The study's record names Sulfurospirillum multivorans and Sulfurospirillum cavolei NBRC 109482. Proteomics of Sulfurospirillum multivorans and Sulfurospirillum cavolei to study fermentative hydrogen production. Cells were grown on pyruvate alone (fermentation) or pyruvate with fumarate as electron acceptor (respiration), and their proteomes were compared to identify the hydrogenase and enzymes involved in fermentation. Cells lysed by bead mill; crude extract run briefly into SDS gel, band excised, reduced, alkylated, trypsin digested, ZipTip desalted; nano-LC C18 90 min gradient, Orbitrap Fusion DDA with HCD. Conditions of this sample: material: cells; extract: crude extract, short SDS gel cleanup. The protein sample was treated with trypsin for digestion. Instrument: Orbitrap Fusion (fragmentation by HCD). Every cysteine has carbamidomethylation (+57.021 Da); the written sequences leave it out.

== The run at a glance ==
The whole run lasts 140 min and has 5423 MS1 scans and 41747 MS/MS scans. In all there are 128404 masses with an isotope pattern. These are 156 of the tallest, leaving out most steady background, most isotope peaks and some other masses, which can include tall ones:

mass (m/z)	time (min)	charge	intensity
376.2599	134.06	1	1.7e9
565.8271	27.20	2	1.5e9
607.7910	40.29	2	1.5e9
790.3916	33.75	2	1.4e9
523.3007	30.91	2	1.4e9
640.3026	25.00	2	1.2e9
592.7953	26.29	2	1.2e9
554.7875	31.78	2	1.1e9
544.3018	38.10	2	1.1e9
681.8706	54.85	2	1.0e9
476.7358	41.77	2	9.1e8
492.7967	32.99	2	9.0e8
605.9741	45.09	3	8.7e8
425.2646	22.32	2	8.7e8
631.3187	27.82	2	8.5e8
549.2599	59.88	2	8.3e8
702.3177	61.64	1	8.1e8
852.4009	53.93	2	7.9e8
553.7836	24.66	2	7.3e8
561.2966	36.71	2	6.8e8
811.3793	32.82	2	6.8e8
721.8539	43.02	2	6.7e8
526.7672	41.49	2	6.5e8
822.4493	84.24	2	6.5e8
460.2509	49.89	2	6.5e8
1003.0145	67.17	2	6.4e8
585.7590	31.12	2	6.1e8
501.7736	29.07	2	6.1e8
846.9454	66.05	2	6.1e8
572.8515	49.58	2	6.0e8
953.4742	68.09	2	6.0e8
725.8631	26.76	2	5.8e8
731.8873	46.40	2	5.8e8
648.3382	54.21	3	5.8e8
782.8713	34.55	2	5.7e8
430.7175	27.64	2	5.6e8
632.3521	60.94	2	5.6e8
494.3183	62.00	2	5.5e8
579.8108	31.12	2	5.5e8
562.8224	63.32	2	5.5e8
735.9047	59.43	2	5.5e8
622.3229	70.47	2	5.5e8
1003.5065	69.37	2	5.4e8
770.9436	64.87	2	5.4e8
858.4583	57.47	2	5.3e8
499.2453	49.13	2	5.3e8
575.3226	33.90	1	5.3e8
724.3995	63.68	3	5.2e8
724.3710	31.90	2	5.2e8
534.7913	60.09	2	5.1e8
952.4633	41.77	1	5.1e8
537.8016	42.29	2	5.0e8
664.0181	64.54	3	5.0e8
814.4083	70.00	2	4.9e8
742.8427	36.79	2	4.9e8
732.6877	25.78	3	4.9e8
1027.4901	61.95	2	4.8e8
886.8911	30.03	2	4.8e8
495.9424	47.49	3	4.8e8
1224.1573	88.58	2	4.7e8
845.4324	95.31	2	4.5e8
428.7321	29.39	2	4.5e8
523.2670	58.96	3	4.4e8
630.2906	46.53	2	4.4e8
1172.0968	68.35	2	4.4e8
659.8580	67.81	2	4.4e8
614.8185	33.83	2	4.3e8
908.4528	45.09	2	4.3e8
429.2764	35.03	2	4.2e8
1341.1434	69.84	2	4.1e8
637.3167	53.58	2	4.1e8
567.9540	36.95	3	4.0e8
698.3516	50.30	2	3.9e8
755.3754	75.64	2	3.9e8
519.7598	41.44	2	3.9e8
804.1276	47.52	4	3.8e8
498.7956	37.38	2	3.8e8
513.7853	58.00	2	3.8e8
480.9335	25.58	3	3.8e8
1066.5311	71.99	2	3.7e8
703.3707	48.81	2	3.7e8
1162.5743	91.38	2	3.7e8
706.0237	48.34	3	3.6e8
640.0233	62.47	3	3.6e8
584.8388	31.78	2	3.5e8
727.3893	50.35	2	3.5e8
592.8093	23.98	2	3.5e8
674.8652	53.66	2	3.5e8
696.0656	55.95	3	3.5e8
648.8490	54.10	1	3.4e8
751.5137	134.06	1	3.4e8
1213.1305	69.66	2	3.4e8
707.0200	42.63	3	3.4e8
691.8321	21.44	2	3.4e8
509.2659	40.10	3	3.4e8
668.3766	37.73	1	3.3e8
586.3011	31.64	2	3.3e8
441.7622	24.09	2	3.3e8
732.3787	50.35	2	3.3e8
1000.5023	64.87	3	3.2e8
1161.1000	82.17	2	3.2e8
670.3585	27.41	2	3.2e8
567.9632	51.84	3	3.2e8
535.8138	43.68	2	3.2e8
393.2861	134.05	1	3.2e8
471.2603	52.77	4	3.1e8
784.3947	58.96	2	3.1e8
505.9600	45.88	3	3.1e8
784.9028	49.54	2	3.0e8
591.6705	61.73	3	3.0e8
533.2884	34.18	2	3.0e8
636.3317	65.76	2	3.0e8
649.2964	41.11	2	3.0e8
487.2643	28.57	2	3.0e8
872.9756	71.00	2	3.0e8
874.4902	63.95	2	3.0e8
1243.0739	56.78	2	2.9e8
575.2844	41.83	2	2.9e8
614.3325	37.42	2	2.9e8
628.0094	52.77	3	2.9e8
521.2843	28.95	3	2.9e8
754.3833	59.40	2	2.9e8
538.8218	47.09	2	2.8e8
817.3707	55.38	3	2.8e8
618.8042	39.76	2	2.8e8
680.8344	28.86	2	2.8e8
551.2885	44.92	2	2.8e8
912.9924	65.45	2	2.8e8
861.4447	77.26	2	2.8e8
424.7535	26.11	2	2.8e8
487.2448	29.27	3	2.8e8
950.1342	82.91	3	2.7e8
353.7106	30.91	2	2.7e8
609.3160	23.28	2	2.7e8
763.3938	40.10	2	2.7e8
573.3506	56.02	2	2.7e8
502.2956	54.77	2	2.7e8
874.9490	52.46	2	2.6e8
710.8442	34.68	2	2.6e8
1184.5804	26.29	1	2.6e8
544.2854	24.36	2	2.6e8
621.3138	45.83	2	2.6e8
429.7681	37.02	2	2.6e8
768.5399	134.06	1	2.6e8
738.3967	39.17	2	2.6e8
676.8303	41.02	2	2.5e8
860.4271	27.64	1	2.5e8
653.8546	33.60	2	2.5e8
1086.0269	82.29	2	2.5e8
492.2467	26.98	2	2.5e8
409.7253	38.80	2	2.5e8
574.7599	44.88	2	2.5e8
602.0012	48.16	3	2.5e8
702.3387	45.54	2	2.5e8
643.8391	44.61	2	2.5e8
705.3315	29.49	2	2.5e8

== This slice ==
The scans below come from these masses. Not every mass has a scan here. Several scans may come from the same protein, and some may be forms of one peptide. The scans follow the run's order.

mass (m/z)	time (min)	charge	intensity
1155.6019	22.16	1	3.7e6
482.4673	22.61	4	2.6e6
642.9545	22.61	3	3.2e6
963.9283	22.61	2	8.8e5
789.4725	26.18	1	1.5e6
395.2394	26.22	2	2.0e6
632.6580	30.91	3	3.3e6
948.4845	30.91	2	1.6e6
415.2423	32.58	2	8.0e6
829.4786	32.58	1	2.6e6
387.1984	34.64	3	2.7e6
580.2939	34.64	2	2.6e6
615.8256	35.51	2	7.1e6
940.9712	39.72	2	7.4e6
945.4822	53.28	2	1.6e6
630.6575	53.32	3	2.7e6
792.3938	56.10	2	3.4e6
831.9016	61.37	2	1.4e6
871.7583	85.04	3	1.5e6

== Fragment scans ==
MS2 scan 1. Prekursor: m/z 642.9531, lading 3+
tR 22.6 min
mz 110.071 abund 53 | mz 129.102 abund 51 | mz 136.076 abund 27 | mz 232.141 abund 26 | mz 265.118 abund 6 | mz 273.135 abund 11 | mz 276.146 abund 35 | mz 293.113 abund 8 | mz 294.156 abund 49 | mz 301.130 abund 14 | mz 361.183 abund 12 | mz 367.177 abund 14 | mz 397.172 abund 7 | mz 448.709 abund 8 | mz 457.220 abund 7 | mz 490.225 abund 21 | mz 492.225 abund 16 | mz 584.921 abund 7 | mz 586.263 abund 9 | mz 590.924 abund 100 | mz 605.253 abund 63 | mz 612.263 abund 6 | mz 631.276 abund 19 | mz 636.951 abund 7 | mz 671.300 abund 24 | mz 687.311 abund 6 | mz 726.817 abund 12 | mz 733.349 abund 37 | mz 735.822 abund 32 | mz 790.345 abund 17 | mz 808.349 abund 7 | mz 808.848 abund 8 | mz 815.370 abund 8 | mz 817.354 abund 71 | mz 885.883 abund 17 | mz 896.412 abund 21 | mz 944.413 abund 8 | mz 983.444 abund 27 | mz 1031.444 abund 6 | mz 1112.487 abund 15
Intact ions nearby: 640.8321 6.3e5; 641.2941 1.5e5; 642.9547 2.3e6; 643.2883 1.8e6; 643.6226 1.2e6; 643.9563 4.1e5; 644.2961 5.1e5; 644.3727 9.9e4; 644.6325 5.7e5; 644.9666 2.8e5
Shortlist:
1. GVHYETQESYKDEEGR (very strong)
Explained peaks: 110.071 [immonium H]; 129.102 [a2]; 136.076 [immonium Y]; 232.141 [y2]; 265.118 [internal YE-CO]; 273.135 [internal HY-CO]; 276.146 [b3-H2O]; 293.113 [internal YE]; 294.156 [b3]; 301.130 [internal HY]; 361.183 [y3]; 367.177 [y6++]; 448.709 [y7++]; 457.220 [b4]; 490.225 [y4]; 492.225 [y8++]; 586.263 [b5]; 590.924 [y14+++]; 605.253 [y5]; 612.263 [y10-NH3++]; 636.951 [p-H2O+++]; 671.300 [y11++]; 687.311 [b6]; 726.817 [y12-H2O++]; 733.349 [y6]; 735.822 [y12++]; 808.349 [y13-H2O++]; 808.848 [y13-NH3++]; 815.370 [b7]; 817.354 [y13++]; 885.883 [y14++]; 896.412 [y7]; 944.413 [b8]; 983.444 [y8]; 1031.444 [b9]; 1112.487 [y9]

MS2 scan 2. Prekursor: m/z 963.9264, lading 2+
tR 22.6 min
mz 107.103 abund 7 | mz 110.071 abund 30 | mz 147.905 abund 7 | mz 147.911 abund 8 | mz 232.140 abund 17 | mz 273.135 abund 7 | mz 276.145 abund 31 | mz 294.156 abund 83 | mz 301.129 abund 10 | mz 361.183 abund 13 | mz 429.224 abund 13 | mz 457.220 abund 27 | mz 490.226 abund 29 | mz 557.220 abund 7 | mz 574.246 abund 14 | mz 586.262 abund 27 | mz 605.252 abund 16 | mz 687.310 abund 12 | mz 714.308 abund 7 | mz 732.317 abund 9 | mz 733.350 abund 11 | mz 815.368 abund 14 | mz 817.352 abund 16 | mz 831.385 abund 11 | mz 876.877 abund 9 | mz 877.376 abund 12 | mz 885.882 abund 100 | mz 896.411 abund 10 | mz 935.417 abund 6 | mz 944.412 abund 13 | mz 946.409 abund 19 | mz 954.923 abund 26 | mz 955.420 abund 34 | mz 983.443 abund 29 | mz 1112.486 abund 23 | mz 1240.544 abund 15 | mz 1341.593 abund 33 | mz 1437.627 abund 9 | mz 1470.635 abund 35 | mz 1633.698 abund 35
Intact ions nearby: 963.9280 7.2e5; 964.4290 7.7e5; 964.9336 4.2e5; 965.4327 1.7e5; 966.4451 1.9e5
The same neutral mass as scan 1, at another charge and at about the same time. Shared peaks include that scan's y4, y5, y6, y7, y8, y9, y13++ and y14++.
Shortlist:
1. GVHYETQESYKDEEGR (very strong)
Explained peaks: 110.071 [immonium H]; 232.140 [y2]; 273.135 [internal HY-CO]; 276.145 [b3-H2O]; 294.156 [b3]; 301.129 [internal HY]; 361.183 [y3]; 429.224 [a4]; 457.220 [b4]; 490.226 [y4]; 586.262 [b5]; 605.252 [y5]; 687.310 [b6]; 733.350 [y6]; 815.368 [b7]; 817.352 [y13++]; 876.877 [b15++]; 877.376 [y14-NH3++]; 885.882 [y14++]; 896.411 [y7]; 935.417 [y15++]; 944.412 [b8]; 954.923 [p-H2O++]; 955.420 [p-NH3++]; 983.443 [y8]; 1112.486 [y9]; 1240.544 [y10]; 1341.593 [y11]; 1437.627 [b12]; 1470.635 [y12]; 1633.698 [y13]

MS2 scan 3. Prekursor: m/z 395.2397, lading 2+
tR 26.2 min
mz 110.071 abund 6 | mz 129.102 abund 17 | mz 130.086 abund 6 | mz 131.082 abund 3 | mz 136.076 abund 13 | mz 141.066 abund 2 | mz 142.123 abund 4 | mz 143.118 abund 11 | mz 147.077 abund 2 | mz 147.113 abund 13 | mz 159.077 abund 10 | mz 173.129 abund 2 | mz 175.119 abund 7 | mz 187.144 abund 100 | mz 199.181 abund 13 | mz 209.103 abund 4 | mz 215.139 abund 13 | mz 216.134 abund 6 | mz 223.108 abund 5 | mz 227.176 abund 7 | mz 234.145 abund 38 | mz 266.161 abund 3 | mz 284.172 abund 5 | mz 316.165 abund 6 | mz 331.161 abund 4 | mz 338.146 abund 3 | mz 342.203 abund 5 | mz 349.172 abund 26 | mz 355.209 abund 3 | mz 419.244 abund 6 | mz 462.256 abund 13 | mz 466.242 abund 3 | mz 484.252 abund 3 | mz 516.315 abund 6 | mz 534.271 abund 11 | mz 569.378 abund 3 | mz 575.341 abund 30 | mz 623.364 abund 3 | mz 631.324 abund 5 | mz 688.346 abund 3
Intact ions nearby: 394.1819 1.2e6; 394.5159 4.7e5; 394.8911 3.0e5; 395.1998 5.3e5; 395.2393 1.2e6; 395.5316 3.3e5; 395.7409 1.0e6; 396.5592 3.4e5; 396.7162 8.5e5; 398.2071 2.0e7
Shortlist:
1. TIIIDSK (very strong)
Explained peaks: 129.102 [y1-H2O]; 130.086 [y1-NH3]; 147.113 [y1]; 187.144 [a2]; 199.181 [internal II-CO]; 215.139 [b2]; 216.134 [y2-H2O]; 227.176 [internal II]; 234.145 [y2]; 331.161 [y3-H2O]; 342.203 [internal IID]; 349.172 [y3]; 462.256 [y4]; 575.341 [y5]

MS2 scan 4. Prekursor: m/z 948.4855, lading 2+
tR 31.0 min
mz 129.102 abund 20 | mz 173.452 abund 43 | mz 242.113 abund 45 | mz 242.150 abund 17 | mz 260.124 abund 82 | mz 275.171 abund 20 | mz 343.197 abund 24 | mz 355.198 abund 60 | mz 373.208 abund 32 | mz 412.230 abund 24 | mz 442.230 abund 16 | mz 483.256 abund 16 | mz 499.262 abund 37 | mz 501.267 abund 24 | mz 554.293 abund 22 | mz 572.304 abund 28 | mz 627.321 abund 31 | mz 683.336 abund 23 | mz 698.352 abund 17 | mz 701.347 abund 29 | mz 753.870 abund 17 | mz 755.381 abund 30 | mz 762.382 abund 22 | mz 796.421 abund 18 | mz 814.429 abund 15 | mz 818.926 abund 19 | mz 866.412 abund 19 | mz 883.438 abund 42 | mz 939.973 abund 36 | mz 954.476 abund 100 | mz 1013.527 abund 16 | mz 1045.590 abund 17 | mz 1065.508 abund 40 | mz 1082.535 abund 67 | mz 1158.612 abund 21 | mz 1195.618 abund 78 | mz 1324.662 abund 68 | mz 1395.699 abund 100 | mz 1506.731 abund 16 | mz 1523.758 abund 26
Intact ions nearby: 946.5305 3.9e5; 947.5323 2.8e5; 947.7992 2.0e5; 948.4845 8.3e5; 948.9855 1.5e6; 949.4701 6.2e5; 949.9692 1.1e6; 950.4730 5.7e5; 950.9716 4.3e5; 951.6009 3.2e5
Shortlist:
1. SATLQAELQAQQQSHQK (very strong)
Explained peaks: 129.102 [y1-H2O]; 242.113 [b3-H2O]; 242.150 [internal LQ]; 260.124 [b3]; 275.171 [y2]; 343.197 [internal TLQ]; 355.198 [b4-H2O]; 373.208 [b4]; 412.230 [y3]; 442.230 [internal LQAE]; 483.256 [b5-H2O]; 499.262 [y4]; 501.267 [b5]; 554.293 [b6-H2O]; 572.304 [b6]; 627.321 [y5]; 683.336 [b7-H2O]; 698.352 [y12++]; 701.347 [b7]; 753.870 [y13-NH3++]; 755.381 [y6]; 762.382 [y13++]; 796.421 [b8-H2O]; 814.429 [b8]; 818.926 [y14++]; 866.412 [y7-NH3]; 883.438 [y7]; 939.973 [p-NH3++]; 954.476 [y8]; 1013.527 [b10]; 1065.508 [y9-NH3]; 1082.535 [y9]; 1195.618 [y10]; 1324.662 [y11]; 1395.699 [y12]; 1506.731 [y13-NH3]; 1523.758 [y13]

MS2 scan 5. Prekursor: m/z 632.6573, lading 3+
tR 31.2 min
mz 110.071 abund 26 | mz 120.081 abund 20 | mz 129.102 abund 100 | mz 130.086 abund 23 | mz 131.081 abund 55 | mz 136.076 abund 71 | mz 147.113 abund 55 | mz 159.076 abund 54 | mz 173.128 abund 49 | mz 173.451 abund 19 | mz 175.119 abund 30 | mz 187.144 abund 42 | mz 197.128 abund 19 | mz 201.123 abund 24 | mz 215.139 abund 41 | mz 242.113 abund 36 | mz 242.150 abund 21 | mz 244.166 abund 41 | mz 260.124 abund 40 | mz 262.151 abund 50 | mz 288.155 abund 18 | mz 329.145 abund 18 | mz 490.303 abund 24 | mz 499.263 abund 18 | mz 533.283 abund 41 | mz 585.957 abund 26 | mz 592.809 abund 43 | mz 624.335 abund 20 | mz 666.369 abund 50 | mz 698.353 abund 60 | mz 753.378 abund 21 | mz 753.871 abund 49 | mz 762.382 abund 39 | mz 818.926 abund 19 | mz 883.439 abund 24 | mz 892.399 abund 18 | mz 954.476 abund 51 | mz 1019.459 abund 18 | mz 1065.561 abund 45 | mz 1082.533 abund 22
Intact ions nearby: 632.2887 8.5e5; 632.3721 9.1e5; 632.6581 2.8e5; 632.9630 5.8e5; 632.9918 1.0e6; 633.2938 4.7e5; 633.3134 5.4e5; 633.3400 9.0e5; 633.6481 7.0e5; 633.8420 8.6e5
The same neutral mass as scan 4, at another charge and at about the same time. Recurring here: scan 4's b3, y4, y7, y8, y9, y12++, y13++ and y14++.
Shortlist:
1. SATLQAELQAQQQSHQK (very strong)
Explained peaks: 110.071 [immonium H]; 129.102 [y1-H2O]; 130.086 [y1-NH3]; 131.081 [a2]; 147.113 [y1]; 159.076 [b2]; 187.144 [internal TL-CO]; 197.128 [internal TL-H2O]; 215.139 [internal TL]; 242.113 [b3-H2O]; 242.150 [internal LQ]; 260.124 [b3]; 329.145 [internal QAE]; 499.263 [y4]; 698.353 [y12++]; 753.378 [y13-H2O++]; 753.871 [y13-NH3++]; 762.382 [y13++]; 818.926 [y14++]; 883.439 [y7]; 954.476 [y8]; 1082.533 [y9]

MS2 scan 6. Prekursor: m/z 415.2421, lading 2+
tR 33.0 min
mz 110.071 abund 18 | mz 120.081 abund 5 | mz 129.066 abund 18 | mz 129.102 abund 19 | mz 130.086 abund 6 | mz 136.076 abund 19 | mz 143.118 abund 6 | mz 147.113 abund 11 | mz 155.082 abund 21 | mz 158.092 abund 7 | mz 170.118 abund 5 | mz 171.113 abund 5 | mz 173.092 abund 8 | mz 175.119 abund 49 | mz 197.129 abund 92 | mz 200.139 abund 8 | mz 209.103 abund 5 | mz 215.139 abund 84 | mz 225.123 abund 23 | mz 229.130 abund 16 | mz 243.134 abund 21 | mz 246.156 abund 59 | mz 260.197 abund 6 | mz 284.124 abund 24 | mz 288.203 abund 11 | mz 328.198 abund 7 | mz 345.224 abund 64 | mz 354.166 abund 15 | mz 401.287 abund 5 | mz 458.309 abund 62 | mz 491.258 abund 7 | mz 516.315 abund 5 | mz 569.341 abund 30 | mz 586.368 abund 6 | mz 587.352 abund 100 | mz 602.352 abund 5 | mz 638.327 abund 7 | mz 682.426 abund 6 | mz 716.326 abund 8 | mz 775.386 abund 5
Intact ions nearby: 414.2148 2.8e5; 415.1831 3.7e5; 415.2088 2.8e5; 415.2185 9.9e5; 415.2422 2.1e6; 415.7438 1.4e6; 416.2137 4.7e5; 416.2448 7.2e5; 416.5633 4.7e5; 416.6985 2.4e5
Shortlist:
1. EIELVAR (very strong)
Explained peaks: 143.118 [internal VA-CO]; 158.092 [y1-NH3]; 171.113 [internal VA]; 175.119 [y1]; 215.139 [a2]; 225.123 [b2-H2O]; 229.130 [y2-NH3]; 243.134 [b2]; 246.156 [y2]; 328.198 [y3-NH3]; 345.224 [y3]; 354.166 [b3-H2O]; 458.309 [y4]; 569.341 [y5-H2O]; 587.352 [y5]; 682.426 [y6-H2O]

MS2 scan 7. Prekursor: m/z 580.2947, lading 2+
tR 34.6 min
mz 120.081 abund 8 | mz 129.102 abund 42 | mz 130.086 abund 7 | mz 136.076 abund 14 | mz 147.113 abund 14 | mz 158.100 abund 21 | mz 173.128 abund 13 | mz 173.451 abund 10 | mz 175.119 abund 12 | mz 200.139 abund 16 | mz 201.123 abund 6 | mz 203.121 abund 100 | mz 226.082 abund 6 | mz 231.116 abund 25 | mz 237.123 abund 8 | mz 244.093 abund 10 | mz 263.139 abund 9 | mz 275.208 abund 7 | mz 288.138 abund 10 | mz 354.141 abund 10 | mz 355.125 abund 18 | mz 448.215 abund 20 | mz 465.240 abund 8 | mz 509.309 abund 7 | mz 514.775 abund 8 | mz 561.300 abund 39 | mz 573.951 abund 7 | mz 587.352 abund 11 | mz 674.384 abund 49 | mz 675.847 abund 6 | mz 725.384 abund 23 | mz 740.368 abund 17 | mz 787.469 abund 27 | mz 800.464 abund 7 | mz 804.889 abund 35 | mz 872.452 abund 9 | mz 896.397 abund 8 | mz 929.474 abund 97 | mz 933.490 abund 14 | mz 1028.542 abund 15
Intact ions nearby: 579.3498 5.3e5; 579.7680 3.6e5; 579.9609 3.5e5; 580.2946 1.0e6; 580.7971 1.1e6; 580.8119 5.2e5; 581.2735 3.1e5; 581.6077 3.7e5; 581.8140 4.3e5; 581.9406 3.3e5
Shortlist:
1. MVGFSESFKK (very strong)
Explained peaks: 120.081 [immonium F]; 129.102 [y1-H2O]; 130.086 [y1-NH3]; 147.113 [y1]; 203.121 [a2]; 231.116 [b2]; 275.208 [y2]; 288.138 [b3]; 465.240 [y8++]; 509.309 [y4]; 514.775 [y9++]; 725.384 [y6]; 872.452 [y7]; 929.474 [y8]; 1028.542 [y9]

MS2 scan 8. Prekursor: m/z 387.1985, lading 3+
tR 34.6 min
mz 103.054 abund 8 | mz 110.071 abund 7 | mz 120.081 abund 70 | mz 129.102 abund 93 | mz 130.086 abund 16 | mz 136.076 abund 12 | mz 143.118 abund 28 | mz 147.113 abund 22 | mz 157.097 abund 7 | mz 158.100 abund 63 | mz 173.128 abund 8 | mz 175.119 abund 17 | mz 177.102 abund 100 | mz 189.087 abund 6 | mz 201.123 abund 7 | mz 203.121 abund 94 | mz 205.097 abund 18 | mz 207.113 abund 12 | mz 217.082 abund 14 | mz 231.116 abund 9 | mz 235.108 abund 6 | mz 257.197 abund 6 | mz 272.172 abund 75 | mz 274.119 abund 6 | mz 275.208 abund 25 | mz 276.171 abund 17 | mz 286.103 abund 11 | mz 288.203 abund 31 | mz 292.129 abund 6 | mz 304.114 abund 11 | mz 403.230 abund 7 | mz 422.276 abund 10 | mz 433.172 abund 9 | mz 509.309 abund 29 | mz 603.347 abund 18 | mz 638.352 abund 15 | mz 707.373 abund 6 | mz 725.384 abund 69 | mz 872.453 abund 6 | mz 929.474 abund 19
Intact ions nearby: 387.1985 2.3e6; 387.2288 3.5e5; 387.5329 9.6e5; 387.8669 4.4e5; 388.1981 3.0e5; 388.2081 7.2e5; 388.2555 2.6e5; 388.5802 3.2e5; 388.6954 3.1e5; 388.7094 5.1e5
Same neutral mass as scan 7, in a different charge state and at about the same time. Shared peaks include scan 7's b2, y1, y2, y4, y6, y7 and y8.
Shortlist:
1. MVGFSESFKK (very strong)
Explained peaks: 120.081 [immonium F]; 129.102 [y1-H2O]; 130.086 [y1-NH3]; 147.113 [y1]; 203.121 [a2]; 231.116 [b2]; 257.197 [y2-H2O]; 274.119 [internal GFS-H2O]; 275.208 [y2]; 286.103 [internal SES-H2O]; 292.129 [internal GFS]; 304.114 [internal SES]; 422.276 [y3]; 509.309 [y4]; 638.352 [y5]; 707.373 [y6-H2O]; 725.384 [y6]; 872.453 [y7]; 929.474 [y8]

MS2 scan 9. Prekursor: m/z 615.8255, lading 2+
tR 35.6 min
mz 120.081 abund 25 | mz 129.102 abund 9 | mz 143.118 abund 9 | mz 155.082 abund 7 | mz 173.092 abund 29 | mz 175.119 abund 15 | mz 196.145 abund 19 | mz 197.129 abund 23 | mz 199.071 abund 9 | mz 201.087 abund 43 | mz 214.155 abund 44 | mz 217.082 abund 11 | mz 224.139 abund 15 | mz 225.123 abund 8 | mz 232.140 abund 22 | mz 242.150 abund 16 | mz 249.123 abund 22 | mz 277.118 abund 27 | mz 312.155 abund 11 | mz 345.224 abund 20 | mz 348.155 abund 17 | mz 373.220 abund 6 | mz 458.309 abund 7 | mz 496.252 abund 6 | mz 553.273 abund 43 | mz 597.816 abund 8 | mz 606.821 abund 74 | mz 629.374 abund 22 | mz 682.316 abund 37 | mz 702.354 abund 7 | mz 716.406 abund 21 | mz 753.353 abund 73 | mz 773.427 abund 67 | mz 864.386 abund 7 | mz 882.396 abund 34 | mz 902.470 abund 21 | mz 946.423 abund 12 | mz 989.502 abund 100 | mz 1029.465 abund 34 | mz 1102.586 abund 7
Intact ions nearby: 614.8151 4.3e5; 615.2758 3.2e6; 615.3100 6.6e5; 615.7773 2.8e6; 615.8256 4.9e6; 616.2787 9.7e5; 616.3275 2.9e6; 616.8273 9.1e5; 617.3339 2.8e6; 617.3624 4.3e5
Shortlist:
1. QLSEGSGNILGR (very strong)
Explained peaks: 175.119 [y1]; 199.071 [internal SE-H2O]; 214.155 [a2]; 217.082 [internal SE]; 224.139 [b2-H2O]; 225.123 [b2-NH3]; 232.140 [y2]; 242.150 [b2]; 312.155 [b3-NH3]; 345.224 [y3]; 458.309 [y4]; 606.821 [p-H2O++]; 629.374 [y6]; 716.406 [y7]; 773.427 [y8]; 902.470 [y9]; 989.502 [y10]; 1102.586 [y11]
Probably co-isolated: AEFEAEGSSFR (2+, m/z 615.27): 201.087 [b2]; 348.155 [b3]; 496.252 [y4]; 553.273 [y5]; 682.316 [y6]; 753.353 [y7]; 882.396 [y8]; 1029.465 [y9]

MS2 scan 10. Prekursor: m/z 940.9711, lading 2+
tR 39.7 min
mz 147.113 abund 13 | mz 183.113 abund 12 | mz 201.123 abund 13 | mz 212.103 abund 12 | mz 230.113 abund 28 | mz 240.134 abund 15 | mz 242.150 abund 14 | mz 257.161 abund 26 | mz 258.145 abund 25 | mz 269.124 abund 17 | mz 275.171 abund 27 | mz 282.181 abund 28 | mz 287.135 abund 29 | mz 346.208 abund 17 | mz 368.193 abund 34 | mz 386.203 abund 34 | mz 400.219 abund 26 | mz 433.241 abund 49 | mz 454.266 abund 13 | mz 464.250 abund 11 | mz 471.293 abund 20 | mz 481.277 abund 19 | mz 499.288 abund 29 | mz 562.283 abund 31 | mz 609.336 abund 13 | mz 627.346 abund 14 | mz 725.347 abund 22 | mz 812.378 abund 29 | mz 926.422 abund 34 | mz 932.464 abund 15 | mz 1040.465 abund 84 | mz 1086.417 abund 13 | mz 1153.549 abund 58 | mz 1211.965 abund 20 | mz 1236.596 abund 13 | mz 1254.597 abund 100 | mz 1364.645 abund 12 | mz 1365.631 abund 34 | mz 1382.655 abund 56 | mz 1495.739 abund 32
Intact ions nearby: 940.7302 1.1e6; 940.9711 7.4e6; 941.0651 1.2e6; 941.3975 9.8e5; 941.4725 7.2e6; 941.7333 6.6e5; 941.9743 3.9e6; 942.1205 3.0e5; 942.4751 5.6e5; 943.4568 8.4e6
Shortlist:
1. VGTQLQTLNNSYESAQK (very strong)
Explained peaks: 147.113 [y1]; 212.103 [internal TQ-H2O]; 230.113 [internal TQ]; 240.134 [b3-H2O]; 242.150 [internal QL]; 257.161 [y2-H2O]; 258.145 [b3]; 269.124 [internal GTQ-H2O]; 275.171 [y2]; 287.135 [internal GTQ]; 346.208 [y3]; 368.193 [b4-H2O]; 386.203 [b4]; 400.219 [internal GTQL]; 433.241 [y4]; 471.293 [a5]; 481.277 [b5-H2O]; 499.288 [b5]; 562.283 [y5]; 609.336 [b6-H2O]; 627.346 [b6]; 725.347 [y6]; 812.378 [y7]; 926.422 [y8]; 932.464 [p-NH3++]; 1040.465 [y9]; 1153.549 [y10]; 1236.596 [y11-H2O]; 1254.597 [y11]; 1364.645 [y12-H2O]; 1365.631 [y12-NH3]; 1382.655 [y12]; 1495.739 [y13]

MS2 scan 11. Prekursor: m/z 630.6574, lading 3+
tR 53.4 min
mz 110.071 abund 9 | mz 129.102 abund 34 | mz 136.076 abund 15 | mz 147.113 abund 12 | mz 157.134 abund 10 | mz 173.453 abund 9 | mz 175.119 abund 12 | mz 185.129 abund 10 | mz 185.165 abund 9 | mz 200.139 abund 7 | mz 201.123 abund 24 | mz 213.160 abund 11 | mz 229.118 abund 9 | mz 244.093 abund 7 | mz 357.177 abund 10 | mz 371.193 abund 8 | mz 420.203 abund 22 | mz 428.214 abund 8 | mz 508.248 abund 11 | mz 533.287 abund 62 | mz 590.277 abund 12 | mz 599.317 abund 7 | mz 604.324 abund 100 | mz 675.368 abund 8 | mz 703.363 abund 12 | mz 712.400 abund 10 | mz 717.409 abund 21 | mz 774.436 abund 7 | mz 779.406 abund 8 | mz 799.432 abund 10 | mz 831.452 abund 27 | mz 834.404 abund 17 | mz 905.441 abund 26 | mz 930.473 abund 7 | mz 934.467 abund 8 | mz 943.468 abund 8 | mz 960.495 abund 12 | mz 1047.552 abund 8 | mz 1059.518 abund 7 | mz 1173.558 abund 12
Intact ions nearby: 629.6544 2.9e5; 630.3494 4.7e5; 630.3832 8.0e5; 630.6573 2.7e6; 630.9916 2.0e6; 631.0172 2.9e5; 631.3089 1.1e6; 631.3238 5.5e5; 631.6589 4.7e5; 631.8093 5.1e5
Shortlist:
1. VKNEQLSMENLALNMR (very strong)
Explained peaks: 157.134 [internal LA-CO]; 175.119 [y1]; 185.129 [internal LA]; 201.123 [internal LS]; 244.093 [internal NE]; 371.193 [internal EQL]; 420.203 [y3]; 533.287 [y4]; 599.317 [b5]; 604.324 [y5]; 712.400 [b6]; 717.409 [y6]; 799.432 [b7]; 831.452 [y7]; 930.473 [b8]; 943.468 [y8-NH3]; 960.495 [y8]; 1059.518 [b9]; 1173.558 [b10]
Probably co-isolated: DLQAMIDAEQK (2+, m/z 631.31): 147.113 [y1]; 229.118 [b2]; 357.177 [b3]; 428.214 [b4]; 590.277 [y5]; 703.363 [y6]; 834.404 [y7]; 905.441 [y8]

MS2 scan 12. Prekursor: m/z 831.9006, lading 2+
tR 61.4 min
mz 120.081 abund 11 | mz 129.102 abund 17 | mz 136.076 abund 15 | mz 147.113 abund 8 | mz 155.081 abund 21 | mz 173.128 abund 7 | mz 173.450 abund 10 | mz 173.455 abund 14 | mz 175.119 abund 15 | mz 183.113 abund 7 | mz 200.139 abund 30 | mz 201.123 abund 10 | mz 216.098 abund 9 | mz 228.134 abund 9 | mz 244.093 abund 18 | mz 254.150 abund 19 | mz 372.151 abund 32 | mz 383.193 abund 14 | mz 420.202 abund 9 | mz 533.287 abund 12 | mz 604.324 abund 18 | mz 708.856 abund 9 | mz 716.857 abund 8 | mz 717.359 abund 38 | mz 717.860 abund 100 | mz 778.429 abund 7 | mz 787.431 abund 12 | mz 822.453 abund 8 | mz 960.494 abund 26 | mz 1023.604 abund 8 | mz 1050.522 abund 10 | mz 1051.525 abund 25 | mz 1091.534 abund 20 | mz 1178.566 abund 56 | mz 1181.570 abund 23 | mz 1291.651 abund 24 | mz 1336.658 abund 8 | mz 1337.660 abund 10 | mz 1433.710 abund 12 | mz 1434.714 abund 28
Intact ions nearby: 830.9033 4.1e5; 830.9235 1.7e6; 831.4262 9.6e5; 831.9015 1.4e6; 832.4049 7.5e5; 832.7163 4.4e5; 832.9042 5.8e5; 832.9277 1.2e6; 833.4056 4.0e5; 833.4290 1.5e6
Against scan 11, the neutral mass is about 227.16 Da lighter. Recurring here: scan 11's y1, y3, y4, y5 and y8. Shifted by that mass: that scan's b5 to 372.151 (b3 here).
Shortlist:
1. NEQLSMENLALNMR (very strong)
Explained peaks: 175.119 [y1]; 216.098 [a2]; 244.093 [b2]; 372.151 [b3]; 420.202 [y3]; 533.287 [y4]; 604.324 [y5]; 960.494 [y8]; 1091.534 [y9]; 1178.566 [y10]; 1291.651 [y11]

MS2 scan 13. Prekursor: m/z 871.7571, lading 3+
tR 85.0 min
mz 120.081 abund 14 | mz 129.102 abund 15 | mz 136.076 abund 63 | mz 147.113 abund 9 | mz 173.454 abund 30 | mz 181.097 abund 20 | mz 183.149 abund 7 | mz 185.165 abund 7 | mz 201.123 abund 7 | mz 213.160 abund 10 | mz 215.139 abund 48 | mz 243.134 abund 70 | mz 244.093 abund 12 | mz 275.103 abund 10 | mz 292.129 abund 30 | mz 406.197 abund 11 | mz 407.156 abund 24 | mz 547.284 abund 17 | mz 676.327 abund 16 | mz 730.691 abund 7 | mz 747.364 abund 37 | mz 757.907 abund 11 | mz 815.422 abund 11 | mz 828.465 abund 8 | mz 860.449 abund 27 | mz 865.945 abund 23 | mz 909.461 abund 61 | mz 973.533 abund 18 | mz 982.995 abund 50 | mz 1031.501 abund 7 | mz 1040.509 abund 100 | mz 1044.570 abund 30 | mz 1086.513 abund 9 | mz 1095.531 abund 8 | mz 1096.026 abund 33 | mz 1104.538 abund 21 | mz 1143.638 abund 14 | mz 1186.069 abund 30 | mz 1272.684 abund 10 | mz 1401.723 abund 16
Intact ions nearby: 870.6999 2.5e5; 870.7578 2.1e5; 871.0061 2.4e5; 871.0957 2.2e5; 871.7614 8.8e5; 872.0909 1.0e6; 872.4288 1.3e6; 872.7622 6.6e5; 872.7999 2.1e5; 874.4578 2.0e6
Shortlist:
1. LEYQDFSTDIEEVALLAEKRED (very strong)
Explained peaks: 120.081 [immonium F]; 136.076 [immonium Y]; 215.139 [a2]; 243.134 [b2]; 244.093 [internal QD]; 292.129 [internal YQ]; 406.197 [b3]; 407.156 [internal YQD]; 547.284 [y4]; 676.327 [y5]; 747.364 [y6]; 757.907 [y13++]; 815.422 [y14++]; 860.449 [y7]; 865.945 [y15++]; 909.461 [y16++]; 973.533 [y8]; 982.995 [y17++]; 1031.501 [y18-H2O++]; 1040.509 [y18++]; 1044.570 [y9]; 1095.531 [y19-H2O++]; 1096.026 [y19-NH3++]; 1104.538 [y19++]; 1143.638 [y10]; 1186.069 [y20++]; 1272.684 [y11]; 1401.723 [y12]

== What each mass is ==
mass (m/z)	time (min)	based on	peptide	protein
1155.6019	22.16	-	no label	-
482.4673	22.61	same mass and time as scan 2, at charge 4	GVHYETQESYKDEEGR	rmuC
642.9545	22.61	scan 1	GVHYETQESYKDEEGR	rmuC
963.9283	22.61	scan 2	GVHYETQESYKDEEGR	rmuC
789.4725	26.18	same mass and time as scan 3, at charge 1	TIIIDSK	rmuC
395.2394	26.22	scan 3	TIIIDSK	rmuC
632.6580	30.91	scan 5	SATLQAELQAQQQSHQK	rmuC
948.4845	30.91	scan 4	SATLQAELQAQQQSHQK	rmuC
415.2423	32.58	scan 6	EIELVAR	rmuC
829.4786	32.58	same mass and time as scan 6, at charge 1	EIELVAR	rmuC
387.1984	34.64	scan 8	MVGFSESFKK	rmuC
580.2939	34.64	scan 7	MVGFSESFKK	rmuC
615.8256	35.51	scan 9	QLSEGSGNILGR	rmuC
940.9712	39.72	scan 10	VGTQLQTLNNSYESAQK	rmuC
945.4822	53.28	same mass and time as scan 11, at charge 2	VKNEQLSMENLALNMR	rmuC
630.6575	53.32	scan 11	VKNEQLSMENLALNMR	rmuC
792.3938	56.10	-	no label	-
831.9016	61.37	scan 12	NEQLSMENLALNMR	rmuC
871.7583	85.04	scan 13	LEYQDFSTDIEEVALLAEKRED	rmuC

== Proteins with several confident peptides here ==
- Scans 1, 2, 3, 4, 5, 6, 7, 8, 9, 10, 11, 12 and 13: 10 peptides of DNA recombination protein RmuC (rmuC, A0AA86DYJ4). These scans cover residues 42-74, 148-154, 197-212, 227-233, 356-394 and 414-435 of its 435 residues.